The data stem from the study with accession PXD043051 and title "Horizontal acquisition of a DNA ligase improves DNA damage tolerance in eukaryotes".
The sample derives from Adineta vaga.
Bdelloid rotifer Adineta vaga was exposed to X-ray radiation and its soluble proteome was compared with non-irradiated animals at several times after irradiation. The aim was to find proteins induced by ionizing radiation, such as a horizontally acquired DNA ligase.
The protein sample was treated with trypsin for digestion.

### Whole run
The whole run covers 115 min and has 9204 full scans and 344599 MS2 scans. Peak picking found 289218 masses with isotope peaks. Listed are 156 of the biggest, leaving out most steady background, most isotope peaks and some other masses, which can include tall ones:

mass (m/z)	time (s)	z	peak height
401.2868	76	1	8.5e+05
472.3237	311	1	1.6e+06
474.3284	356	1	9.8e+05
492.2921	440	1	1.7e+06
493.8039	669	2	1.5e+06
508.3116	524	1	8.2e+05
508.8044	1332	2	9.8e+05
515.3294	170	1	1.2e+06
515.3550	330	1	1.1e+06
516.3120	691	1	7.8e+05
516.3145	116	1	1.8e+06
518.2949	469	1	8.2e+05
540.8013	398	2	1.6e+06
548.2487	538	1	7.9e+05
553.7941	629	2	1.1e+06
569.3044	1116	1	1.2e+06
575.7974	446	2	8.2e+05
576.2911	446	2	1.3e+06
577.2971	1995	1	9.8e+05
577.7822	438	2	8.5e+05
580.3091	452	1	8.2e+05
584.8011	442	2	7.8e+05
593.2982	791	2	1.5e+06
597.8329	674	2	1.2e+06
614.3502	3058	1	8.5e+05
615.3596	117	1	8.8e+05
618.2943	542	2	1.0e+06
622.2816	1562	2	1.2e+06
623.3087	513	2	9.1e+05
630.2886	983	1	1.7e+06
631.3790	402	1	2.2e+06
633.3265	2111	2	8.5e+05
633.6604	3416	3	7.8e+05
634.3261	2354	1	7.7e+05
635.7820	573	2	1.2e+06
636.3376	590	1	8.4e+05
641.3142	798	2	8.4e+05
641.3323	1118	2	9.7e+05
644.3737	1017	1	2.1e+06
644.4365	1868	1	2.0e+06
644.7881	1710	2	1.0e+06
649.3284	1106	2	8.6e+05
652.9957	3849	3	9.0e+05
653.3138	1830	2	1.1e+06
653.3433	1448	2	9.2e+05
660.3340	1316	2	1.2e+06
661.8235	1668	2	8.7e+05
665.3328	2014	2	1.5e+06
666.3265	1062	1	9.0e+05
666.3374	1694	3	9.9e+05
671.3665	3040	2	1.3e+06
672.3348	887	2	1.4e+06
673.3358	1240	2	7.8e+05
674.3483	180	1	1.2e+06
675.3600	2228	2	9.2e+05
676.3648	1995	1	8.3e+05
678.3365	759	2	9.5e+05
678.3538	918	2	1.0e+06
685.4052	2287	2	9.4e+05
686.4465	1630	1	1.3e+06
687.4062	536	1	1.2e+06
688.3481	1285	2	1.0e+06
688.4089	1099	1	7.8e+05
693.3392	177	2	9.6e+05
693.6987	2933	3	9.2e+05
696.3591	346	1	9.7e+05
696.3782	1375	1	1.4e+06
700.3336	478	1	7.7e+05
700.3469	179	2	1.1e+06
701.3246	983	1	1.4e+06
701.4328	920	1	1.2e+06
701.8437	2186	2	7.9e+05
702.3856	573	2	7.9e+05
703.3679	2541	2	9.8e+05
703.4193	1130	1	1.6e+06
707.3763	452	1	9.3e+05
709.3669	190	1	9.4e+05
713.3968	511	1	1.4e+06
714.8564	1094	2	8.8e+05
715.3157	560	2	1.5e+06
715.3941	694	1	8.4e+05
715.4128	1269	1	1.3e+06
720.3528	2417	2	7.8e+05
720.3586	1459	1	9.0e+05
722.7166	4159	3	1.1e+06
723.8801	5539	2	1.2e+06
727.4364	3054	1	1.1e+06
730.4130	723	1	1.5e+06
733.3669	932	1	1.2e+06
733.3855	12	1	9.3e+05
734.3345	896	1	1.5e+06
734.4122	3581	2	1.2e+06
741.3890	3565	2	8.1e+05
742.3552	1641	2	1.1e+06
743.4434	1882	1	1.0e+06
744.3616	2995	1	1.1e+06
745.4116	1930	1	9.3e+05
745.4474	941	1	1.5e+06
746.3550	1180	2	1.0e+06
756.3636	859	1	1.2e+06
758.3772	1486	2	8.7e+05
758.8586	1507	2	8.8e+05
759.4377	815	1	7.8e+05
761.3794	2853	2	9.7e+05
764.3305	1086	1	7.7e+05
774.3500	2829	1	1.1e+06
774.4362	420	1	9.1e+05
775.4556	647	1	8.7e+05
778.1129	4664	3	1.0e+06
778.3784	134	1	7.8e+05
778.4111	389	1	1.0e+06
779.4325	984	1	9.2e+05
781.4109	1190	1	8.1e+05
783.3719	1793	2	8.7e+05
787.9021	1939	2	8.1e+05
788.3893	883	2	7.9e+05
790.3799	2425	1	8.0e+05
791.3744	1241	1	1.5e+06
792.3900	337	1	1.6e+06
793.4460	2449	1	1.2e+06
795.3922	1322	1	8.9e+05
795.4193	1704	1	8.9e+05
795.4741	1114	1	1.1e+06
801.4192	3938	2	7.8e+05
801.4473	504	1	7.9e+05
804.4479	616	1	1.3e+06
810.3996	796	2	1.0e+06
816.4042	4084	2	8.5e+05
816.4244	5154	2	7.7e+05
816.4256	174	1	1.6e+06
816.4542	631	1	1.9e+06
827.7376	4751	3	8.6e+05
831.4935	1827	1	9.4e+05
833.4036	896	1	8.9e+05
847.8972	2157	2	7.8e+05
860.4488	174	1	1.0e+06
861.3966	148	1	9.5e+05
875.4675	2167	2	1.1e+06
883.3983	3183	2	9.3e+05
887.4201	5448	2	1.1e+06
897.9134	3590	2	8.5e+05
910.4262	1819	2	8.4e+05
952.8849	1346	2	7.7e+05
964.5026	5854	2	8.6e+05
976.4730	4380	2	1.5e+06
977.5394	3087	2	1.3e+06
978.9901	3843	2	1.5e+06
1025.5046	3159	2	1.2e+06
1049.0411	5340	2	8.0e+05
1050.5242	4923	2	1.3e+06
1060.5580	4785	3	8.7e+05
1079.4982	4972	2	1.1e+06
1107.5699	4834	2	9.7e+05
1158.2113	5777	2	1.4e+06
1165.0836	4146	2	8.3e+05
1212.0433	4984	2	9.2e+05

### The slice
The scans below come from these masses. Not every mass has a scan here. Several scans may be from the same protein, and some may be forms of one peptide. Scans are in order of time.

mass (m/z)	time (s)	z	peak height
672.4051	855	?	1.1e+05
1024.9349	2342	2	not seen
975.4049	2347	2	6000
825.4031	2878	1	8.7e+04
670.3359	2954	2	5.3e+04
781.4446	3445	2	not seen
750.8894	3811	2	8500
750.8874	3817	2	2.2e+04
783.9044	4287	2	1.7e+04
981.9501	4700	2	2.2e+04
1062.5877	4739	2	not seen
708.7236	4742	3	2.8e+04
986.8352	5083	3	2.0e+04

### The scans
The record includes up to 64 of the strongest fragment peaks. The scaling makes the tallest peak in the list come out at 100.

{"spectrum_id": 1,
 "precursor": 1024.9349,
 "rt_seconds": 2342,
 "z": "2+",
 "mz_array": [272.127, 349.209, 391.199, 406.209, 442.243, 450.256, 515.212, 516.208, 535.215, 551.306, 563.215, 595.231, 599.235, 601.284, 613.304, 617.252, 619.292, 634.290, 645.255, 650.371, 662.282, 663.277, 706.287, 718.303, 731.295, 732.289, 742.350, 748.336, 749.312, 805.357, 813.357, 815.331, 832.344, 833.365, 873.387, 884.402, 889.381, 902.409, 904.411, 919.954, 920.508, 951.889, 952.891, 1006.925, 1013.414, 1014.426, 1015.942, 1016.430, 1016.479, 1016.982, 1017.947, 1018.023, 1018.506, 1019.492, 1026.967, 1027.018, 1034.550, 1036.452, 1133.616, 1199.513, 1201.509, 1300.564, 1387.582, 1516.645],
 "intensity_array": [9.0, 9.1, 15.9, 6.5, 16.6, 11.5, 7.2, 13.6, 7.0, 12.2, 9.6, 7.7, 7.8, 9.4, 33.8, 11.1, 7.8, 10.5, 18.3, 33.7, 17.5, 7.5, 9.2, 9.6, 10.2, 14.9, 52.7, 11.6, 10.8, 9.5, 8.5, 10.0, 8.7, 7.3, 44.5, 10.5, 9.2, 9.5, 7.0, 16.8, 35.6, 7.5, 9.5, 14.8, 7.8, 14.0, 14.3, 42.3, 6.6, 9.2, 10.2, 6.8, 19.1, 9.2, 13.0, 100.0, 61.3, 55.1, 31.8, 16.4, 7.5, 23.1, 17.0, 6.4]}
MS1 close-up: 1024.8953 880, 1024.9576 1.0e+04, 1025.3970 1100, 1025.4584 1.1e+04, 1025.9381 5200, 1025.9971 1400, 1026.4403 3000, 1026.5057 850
Call: VGDFNESTYYMEGNTGHK
Conf.: confident
Peak identities: 442.243 is y4, 613.304 is y6, 742.350 is y7, 873.387 is y8, 1036.452 is y9, 1199.513 is y10, 1300.564 is y11, 1387.582 is y12, 1516.645 is y13, 889.381 is y15++, 272.127 is b3, 662.282 is b6, 749.312 is b7, 1013.414 is b9, 951.889 is b17++, 516.208 is b5-NH3, 645.255 is b6-NH3, 731.295 is b7-H2O, 732.289 is b7-NH3, 832.344 is b8-H2O, 1015.942 is parent-H2O++, 1016.430 is parent-NH3++, 515.212 is int(STYY)

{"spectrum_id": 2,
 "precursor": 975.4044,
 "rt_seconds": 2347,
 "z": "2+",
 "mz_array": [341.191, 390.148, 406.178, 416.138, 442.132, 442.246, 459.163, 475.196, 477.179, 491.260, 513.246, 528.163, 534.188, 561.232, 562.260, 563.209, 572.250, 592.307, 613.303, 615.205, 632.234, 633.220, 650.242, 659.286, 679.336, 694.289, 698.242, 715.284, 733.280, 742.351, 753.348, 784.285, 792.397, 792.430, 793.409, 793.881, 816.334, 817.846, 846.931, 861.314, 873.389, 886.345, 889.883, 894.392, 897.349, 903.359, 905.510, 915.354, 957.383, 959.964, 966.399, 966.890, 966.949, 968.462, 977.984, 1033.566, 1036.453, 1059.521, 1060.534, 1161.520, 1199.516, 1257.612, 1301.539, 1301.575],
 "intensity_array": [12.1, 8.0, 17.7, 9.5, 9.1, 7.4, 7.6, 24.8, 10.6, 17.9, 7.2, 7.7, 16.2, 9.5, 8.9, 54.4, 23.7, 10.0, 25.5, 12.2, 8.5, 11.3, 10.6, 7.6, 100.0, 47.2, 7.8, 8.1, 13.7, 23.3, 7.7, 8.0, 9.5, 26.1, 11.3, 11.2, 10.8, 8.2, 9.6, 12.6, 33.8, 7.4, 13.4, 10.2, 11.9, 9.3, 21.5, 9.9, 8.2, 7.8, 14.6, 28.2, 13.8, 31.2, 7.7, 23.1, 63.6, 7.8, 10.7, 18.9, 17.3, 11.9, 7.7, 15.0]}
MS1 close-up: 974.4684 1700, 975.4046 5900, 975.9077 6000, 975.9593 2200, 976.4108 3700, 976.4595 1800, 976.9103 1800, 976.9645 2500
Relative to scan 1, this peptide measures about 99.06 Da lighter. Shared peaks include scan 1's y4, y6, y7, y8, y9 and y10. Moved by the same mass: scan 1's b6 to 563.209 (b5 here), b7 to 650.242 (b6 here).
Call: GDFNESTYYMEGNTGHK
Conf.: confident
Peak identities: 341.191 is y3, 442.246 is y4, 613.303 is y6, 742.351 is y7, 873.389 is y8, 1036.453 is y9, 1199.516 is y10, 563.209 is b5, 650.242 is b6, 632.234 is b6-H2O, 633.220 is b6-NH3, 733.280 is b7-H2O, 966.399 is parent-H2O++, 966.890 is parent-NH3++

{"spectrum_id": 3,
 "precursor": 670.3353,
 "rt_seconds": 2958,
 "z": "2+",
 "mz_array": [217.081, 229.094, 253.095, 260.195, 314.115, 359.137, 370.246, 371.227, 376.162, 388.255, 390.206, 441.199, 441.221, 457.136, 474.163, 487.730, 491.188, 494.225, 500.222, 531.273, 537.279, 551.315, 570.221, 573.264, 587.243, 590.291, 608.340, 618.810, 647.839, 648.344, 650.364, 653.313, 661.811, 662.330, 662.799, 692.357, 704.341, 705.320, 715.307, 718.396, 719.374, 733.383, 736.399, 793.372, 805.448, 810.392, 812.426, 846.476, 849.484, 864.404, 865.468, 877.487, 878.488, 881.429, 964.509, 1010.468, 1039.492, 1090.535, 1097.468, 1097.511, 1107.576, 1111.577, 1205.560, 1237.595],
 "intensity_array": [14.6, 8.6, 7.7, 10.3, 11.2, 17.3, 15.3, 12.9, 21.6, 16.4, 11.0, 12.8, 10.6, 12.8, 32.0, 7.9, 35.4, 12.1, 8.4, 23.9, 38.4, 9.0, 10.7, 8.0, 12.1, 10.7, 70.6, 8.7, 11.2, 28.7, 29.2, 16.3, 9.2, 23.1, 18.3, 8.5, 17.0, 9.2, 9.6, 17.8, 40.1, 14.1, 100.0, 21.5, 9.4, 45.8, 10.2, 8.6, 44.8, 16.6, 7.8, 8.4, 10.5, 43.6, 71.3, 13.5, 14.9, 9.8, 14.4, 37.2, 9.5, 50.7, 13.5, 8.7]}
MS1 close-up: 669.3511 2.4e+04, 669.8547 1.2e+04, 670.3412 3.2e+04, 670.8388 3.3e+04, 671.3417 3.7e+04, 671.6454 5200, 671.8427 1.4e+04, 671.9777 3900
Call: NNFDLQGYQIK
Conf.: confident
Peak identities: 260.195 is y2, 388.255 is y3, 551.315 is y4, 608.340 is y5, 736.399 is y6, 849.484 is y7, 964.509 is y8, 1111.577 is y9, 229.094 is b2, 376.162 is b3, 491.188 is b4, 370.246 is y3-H2O, 371.227 is y3-NH3, 719.374 is y6-NH3, 359.137 is b3-NH3, 474.163 is b4-NH3, 587.243 is b5-NH3, 715.307 is b6-NH3

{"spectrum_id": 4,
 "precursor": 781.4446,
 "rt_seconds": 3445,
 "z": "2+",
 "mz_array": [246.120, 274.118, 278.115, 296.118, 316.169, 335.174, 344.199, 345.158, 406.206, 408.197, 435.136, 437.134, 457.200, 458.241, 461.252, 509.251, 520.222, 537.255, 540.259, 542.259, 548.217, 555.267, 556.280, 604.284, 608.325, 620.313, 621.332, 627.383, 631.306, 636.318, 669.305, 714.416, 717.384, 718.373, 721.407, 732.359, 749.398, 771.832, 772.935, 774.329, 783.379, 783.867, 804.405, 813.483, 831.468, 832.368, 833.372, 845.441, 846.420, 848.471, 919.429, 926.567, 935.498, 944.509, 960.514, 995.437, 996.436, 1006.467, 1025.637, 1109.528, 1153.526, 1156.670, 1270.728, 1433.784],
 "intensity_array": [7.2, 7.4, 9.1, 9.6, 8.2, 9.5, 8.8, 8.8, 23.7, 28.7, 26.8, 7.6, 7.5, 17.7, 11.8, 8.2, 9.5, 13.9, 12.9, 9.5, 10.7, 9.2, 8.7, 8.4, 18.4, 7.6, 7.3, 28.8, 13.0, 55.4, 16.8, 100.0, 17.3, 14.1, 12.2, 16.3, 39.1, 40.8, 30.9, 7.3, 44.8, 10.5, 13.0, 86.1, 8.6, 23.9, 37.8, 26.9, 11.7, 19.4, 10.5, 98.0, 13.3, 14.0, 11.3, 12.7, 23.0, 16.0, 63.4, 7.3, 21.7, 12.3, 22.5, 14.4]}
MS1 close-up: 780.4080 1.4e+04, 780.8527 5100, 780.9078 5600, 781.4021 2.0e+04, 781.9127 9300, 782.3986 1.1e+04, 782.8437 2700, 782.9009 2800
Call: KYNMVIVSPILER
Conf.: confident
Peak identities: 627.383 is y5, 714.416 is y6, 813.483 is y7, 926.567 is y8, 1025.637 is y9, 1156.670 is y10, 1270.728 is y11, 1433.784 is y12, 717.384 is y12++, 406.206 is b3, 537.255 is b4, 636.318 is b5, 749.398 is b6, 848.471 is b7, 935.498 is b8, 520.222 is b4-NH3, 509.251 is a4, 608.325 is a5, 721.407 is a6, 772.935 is parent-NH3++, 278.115 is int(YN), 344.199 is int(MVI), 345.158 is int(NMV), 458.241 is int(NMVI)
Looks chimeric with: M(+15.99)FLFSDGQANVGMK, charge 2, m/z 780.87; its peaks: 335.174 is y3, 408.197 is b3, 555.267 is b4, 804.405 is y8, 919.429 is y9, 1006.467 is y10, 1153.526 is y11

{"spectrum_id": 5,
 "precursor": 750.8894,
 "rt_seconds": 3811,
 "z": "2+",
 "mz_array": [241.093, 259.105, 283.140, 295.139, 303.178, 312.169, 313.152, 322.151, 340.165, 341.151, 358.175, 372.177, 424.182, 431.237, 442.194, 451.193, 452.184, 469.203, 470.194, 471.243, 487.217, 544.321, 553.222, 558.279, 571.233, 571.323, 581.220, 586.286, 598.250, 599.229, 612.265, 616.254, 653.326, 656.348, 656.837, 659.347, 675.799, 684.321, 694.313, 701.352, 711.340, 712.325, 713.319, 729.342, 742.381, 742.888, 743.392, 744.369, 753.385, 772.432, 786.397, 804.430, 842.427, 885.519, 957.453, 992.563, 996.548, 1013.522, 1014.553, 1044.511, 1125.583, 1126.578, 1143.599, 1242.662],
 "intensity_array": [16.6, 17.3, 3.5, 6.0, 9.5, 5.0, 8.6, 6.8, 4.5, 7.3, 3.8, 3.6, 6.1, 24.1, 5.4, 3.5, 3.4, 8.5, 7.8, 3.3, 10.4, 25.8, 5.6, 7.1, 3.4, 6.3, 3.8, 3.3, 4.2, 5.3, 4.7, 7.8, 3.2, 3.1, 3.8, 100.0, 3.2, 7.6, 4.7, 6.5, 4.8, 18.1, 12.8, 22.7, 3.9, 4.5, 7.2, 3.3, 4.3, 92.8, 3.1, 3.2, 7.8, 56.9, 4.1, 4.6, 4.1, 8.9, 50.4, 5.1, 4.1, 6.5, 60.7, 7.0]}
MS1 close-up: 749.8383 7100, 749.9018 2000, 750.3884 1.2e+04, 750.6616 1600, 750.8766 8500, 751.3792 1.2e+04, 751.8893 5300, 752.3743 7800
Call: no reliable match

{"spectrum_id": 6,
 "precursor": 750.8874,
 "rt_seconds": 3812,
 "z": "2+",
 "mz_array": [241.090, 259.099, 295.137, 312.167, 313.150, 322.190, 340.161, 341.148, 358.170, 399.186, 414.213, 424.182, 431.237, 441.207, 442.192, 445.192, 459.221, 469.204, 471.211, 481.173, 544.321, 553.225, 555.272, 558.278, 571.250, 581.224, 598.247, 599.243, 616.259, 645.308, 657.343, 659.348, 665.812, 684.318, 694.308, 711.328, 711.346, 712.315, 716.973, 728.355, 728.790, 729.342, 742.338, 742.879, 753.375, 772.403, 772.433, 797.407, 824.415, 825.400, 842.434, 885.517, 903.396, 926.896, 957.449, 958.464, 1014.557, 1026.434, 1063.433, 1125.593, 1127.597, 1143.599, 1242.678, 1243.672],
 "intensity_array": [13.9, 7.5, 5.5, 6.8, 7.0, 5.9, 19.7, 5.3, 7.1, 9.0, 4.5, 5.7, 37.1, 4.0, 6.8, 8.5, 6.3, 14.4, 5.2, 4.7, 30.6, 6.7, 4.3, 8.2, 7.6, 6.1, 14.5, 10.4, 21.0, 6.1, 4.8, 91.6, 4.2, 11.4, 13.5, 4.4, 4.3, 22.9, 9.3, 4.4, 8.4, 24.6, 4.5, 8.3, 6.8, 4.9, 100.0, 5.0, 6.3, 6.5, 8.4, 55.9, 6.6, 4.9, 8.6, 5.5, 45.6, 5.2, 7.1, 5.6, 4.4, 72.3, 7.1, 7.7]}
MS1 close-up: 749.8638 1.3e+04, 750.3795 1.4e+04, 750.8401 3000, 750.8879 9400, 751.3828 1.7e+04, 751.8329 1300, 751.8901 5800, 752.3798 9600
Call: no reliable match

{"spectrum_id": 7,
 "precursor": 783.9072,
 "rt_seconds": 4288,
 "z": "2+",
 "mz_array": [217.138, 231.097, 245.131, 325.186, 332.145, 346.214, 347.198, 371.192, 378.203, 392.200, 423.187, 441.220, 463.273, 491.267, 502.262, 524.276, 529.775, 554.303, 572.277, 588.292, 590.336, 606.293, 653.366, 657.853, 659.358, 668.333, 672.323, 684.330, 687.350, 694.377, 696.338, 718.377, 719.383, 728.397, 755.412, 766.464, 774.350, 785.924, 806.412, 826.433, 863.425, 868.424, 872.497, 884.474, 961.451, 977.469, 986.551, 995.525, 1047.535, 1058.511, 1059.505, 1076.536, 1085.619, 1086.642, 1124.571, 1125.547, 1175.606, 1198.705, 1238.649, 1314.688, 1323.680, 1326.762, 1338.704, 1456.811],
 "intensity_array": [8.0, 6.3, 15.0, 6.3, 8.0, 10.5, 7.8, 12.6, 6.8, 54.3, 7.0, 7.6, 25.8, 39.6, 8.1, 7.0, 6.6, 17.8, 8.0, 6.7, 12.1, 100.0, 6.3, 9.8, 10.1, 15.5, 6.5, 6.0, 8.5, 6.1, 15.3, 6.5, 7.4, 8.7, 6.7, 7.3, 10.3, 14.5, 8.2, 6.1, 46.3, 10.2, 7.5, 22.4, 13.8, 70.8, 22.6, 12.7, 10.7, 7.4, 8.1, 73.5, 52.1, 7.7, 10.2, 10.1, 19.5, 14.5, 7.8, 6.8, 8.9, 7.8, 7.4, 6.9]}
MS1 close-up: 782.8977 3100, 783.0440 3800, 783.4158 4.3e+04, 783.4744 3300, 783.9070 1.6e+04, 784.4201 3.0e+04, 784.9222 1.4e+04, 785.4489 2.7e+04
Call: MLFVVNGSLPMSSGK
Conf.: confident
Peak identities: 378.203 is y4, 606.293 is y6, 719.383 is y7, 806.412 is y8, 863.425 is y9, 977.469 is y10, 1076.536 is y11, 1175.606 is y12, 718.377 is y14++, 245.131 is b2, 392.200 is b3, 491.267 is b4, 590.336 is b5, 1059.505 is y11-NH3, 529.775 is y11-H2O++, 687.350 is b6-NH3, 217.138 is a2, 463.273 is a4, 346.214 is int(FVV)

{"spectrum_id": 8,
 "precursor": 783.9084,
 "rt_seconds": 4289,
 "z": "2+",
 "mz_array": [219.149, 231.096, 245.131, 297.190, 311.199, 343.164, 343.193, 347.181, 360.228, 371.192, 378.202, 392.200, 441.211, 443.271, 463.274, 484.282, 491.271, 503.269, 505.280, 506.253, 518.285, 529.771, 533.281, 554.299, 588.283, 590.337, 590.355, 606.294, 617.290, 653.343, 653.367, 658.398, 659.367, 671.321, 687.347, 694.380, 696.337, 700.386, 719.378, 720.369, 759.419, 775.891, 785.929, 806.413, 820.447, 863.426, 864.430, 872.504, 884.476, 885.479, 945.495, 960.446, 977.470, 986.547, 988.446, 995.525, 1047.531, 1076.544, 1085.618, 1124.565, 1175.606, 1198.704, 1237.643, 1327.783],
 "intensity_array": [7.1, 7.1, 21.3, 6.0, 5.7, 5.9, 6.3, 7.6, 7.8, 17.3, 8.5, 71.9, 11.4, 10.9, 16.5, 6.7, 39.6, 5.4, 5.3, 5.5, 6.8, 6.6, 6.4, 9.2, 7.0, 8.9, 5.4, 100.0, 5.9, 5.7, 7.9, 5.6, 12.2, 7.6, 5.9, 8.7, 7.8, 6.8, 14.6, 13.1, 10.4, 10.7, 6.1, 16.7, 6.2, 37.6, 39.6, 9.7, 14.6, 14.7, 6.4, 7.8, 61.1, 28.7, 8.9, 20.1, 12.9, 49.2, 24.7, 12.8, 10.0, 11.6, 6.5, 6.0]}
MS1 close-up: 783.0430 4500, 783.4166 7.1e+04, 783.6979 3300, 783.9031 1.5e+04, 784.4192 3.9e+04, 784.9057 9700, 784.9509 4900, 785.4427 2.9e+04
Same precursor as scan 7 and at about the same time. Recurring here: scan 7's y4, y6, y7, y8, y9, y10, y11 and y12.
Call: MLFVVNGSLPMSSGK
Conf.: confident
Peak identities: 378.202 is y4, 606.294 is y6, 719.378 is y7, 806.413 is y8, 863.426 is y9, 977.470 is y10, 1076.544 is y11, 1175.606 is y12, 245.131 is b2, 392.200 is b3, 491.271 is b4, 590.337 is b5, 588.283 is y6-H2O, 960.446 is y10-NH3, 529.771 is y11-H2O++, 687.347 is b6-NH3, 463.274 is a4, 360.228 is int(LFV), 864.430 is y9 isotope

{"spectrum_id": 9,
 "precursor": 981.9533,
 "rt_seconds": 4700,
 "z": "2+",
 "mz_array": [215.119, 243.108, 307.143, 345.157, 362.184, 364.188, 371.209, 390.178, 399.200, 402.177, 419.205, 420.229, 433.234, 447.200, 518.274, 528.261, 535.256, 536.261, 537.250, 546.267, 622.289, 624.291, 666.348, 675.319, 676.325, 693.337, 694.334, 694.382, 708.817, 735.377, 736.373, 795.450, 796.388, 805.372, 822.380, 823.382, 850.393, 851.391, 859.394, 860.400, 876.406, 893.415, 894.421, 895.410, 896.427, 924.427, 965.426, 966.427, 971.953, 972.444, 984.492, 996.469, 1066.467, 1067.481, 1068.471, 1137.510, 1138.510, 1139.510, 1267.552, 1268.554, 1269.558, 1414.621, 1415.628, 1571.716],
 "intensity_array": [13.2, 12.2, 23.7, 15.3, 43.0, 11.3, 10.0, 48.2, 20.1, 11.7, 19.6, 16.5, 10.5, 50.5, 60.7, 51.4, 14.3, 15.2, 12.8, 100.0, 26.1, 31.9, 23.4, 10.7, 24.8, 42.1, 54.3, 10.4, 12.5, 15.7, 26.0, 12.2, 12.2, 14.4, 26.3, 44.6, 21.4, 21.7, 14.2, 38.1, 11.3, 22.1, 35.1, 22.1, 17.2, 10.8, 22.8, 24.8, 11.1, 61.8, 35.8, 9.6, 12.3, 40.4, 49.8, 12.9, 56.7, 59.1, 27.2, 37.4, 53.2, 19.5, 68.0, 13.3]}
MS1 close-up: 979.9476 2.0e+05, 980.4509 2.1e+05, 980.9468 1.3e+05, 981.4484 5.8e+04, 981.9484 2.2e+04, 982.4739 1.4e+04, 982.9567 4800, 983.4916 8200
Call: YPWVEFAESAYDGPTTK at M+2
Conf.: possible
Peak identities: 1068.471 is y10, 1139.510 is y11, 1415.628 is y13, 447.200 is b3, 546.267 is b4, 675.319 is b5, 822.380 is b6, 893.415 is b7, 1268.554 is y12-H2O, 1269.558 is y12-NH3, 243.108 is b2-H2O, 528.261 is b4-H2O, 419.205 is a3, 518.274 is a4, 971.953 is parent-H2O++, 972.444 is parent-NH3++, 676.325 is b5 isotope, 823.382 is b6 isotope, 894.421 is b7 isotope

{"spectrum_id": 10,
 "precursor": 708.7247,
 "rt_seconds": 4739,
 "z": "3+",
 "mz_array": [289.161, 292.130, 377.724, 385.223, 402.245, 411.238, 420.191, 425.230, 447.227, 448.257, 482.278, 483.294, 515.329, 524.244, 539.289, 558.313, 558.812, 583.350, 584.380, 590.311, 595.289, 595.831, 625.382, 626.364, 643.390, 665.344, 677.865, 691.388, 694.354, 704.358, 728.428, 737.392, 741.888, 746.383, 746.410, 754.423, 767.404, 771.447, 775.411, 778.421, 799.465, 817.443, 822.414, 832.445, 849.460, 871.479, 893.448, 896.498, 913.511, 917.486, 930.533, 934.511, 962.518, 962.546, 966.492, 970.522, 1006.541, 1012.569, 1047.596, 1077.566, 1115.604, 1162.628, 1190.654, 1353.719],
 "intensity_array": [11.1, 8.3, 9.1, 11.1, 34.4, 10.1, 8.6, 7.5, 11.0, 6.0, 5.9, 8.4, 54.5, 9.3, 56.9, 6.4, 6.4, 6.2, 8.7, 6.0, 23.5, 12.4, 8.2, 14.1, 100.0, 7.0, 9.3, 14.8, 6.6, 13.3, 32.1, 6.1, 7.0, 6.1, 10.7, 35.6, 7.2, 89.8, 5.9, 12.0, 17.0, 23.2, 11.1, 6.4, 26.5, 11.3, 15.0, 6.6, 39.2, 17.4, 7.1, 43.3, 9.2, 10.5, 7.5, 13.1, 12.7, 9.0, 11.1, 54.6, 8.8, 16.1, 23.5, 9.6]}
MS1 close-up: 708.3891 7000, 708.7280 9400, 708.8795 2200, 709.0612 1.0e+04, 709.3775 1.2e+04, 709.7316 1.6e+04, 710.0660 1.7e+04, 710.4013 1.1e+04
Call: LAAQVAHSAIDLYQQILNR
Conf.: confident
Peak identities: 289.161 is y2, 402.245 is y3, 515.329 is y4, 643.390 is y5, 771.447 is y6, 934.511 is y7, 1047.596 is y8, 1162.628 is y9, 970.522 is y17++, 483.294 is b5, 691.388 is b7, 778.421 is b8, 849.460 is b9, 425.230 is b9++, 962.546 is b10, 1077.566 is b11, 539.289 is b11++, 1190.654 is b12, 595.831 is b12++, 1353.719 is b13, 385.223 is y3-NH3, 626.364 is y5-NH3, 754.423 is y6-NH3, 917.486 is y7-NH3, 292.130 is int(YQ), 420.191 is int(YQQ)

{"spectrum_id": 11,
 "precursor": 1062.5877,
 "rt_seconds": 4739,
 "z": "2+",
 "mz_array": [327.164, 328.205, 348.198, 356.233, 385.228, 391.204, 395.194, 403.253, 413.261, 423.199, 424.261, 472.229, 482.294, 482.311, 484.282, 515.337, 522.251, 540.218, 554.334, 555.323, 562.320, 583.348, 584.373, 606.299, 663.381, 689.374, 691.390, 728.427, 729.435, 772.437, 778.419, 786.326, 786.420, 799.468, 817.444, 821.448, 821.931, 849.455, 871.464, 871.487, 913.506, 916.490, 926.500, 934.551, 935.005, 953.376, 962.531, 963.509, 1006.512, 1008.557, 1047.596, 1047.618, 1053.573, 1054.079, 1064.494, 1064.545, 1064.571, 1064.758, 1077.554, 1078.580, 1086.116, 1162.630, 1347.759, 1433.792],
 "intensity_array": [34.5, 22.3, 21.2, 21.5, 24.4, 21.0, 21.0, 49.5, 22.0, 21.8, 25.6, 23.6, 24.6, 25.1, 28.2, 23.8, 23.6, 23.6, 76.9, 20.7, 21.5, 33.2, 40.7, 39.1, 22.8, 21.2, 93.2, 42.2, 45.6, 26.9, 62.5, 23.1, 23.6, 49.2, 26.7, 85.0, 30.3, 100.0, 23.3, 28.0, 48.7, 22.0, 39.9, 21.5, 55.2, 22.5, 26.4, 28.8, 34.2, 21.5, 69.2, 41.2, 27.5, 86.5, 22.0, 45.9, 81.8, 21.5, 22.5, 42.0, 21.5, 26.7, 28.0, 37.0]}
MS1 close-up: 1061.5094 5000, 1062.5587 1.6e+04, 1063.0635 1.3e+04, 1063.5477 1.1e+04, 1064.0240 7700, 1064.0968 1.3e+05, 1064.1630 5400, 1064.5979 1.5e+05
The same neutral mass as scan 10, at another charge and at about the same time. Shared peaks include scan 10's b7, b8, b9, b10, b11, y4, y8 and y9.
Call: LAAQVAHSAIDLYQQILNR
Conf.: confident
Peak identities: 515.337 is y4, 1047.596 is y8, 1162.630 is y9, 1433.792 is y12, 821.448 is y14++, 935.005 is y16++, 554.334 is b6, 691.390 is b7, 778.419 is b8, 849.455 is b9, 962.531 is b10, 1077.554 is b11, 926.500 is y16-NH3++, 934.551 is a10, 1053.573 is parent-H2O++, 1054.079 is parent-NH3++

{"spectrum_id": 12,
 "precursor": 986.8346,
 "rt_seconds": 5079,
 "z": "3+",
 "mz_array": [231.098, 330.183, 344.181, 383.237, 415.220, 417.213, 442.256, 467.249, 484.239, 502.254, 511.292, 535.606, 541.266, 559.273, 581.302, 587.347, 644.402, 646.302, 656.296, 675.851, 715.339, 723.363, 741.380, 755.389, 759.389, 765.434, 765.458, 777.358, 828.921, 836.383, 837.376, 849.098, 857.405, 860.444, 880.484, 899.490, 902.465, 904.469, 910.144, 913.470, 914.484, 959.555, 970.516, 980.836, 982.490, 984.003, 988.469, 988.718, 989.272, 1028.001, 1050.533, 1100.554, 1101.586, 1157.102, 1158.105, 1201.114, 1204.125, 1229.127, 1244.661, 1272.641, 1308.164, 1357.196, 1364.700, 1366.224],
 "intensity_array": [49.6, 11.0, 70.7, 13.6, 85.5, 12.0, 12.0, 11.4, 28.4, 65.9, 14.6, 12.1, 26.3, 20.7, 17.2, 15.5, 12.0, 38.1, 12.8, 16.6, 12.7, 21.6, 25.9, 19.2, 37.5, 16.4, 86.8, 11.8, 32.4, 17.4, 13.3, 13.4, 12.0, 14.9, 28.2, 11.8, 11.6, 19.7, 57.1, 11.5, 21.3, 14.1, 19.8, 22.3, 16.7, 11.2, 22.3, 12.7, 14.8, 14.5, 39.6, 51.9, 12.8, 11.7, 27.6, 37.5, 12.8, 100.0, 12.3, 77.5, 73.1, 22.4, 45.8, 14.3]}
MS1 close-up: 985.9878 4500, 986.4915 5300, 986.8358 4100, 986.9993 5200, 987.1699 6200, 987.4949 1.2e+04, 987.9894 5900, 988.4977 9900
Call: TEIASGSITC(+57.02)LGIFGTNDQLDPITGHLK
Conf.: probable
Peak identities: 765.458 is y7, 383.237 is y7++, 880.484 is y8, 675.851 is y12++, 913.470 is y17++, 1100.554 is y20++, 1157.102 is y21++, 1229.127 is y23++, 1272.641 is y24++, 1308.164 is y25++, 1364.700 is y26++, 231.098 is b2, 344.181 is b3, 415.220 is b4, 502.254 is b5, 559.273 is b6, 646.302 is b7, 759.389 is b8, 860.444 is b9, 904.469 is y17-H2O++, 484.239 is b5-H2O, 541.266 is b6-H2O, 741.380 is b8-H2O, 980.836 is parent-H2O+++

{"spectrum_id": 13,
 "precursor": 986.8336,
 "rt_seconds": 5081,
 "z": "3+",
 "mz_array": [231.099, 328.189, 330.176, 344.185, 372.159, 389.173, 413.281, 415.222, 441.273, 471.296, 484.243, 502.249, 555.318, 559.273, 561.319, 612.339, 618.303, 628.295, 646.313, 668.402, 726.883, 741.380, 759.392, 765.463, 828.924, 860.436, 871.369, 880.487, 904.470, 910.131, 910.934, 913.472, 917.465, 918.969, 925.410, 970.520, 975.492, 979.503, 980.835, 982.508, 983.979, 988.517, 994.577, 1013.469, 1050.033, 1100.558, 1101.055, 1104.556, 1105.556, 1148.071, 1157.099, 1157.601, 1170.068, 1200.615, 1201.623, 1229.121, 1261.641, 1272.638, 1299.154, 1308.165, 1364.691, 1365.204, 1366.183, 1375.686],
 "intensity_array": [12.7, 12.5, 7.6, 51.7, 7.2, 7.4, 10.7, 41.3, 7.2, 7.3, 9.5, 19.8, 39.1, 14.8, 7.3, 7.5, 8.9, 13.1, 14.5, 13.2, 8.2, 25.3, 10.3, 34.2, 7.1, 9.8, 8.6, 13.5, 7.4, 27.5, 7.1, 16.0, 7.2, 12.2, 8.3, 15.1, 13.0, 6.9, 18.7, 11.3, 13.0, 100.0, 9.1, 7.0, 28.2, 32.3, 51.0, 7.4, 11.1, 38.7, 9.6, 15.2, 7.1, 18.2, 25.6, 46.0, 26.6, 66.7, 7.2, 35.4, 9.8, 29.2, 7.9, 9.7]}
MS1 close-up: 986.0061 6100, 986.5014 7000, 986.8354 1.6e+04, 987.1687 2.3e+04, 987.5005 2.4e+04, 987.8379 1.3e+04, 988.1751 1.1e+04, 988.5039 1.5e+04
Same precursor as scan 12 and at about the same time. Shared peaks include scan 12's y8, y17++, y20++, y21++, y23++, y24++, y25++ and y26++.
Call: TEIASGSITC(+57.02)LGIFGTNDQLDPITGHLK
Conf.: confident
Peak identities: 555.318 is y5, 668.402 is y6, 765.463 is y7, 880.487 is y8, 561.319 is y10++, 913.472 is y17++, 1050.033 is y19++, 1100.558 is y20++, 1157.099 is y21++, 1200.615 is y22++, 1229.121 is y23++, 1272.638 is y24++, 1308.165 is y25++, 1364.691 is y26++, 910.131 is y26+++, 231.099 is b2, 344.185 is b3, 415.222 is b4, 502.249 is b5, 559.273 is b6, 646.313 is b7, 759.392 is b8, 860.436 is b9, 904.470 is y17-H2O++, 1299.154 is y25-H2O++, 484.243 is b5-H2O, 628.295 is b7-H2O, 741.380 is b8-H2O, 980.835 is parent-H2O+++, 1101.055 is y20++ isotope, 1157.601 is y21++ isotope, 1365.204 is y26++ isotope

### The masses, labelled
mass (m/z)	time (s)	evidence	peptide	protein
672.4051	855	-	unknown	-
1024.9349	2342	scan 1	VGDFNESTYYMEGNTGHK	Beta-ureidopropionase (A0A815GFA0)
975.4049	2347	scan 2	GDFNESTYYMEGNTGHK	Beta-ureidopropionase (A0A815GFA0)
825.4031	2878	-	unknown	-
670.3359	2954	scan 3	NNFDLQGYQIK	Beta-ureidopropionase (A0A815GFA0)
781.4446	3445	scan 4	KYNMVIVSPILER	Beta-ureidopropionase (A0A815GFA0)
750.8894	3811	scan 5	unknown	-
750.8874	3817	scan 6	unknown	-
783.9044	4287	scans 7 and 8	MLFVVNGSLPMSSGK	peptidyl-tRNA hydrolase (A0A814B0N7)
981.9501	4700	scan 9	YPWVEFAESAYDGPTTK at M+2 (uncertain)	Beta-ureidopropionase (A0A815GFA0), if the peptide is right
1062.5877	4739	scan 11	LAAQVAHSAIDLYQQILNR	peptidyl-tRNA hydrolase (A0A814B0N7)
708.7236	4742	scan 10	LAAQVAHSAIDLYQQILNR	peptidyl-tRNA hydrolase (A0A814B0N7)
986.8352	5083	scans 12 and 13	TEIASGSITC(+57.02)LGIFGTNDQLDPITGHLK	peptidyl-tRNA hydrolase (A0A814B0N7)

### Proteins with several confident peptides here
- Scans 1, 2, 3 and 4: 4 peptides of Beta-ureidopropionase (EDS130_LOCUS7398, A0A815GFA0, Adineta ricciae). These scans cover residues 53-63, 161-173 and 206-223 of its 394 residues. Scan 9 may belong here too.
- Scans 7, 8, 10, 11, 12 and 13: 3 peptides of peptidyl-tRNA hydrolase (EDS130_LOCUS10853, A0A814B0N7, Adineta ricciae). These scans cover residues 125-158 and 208-235 of its 275 residues.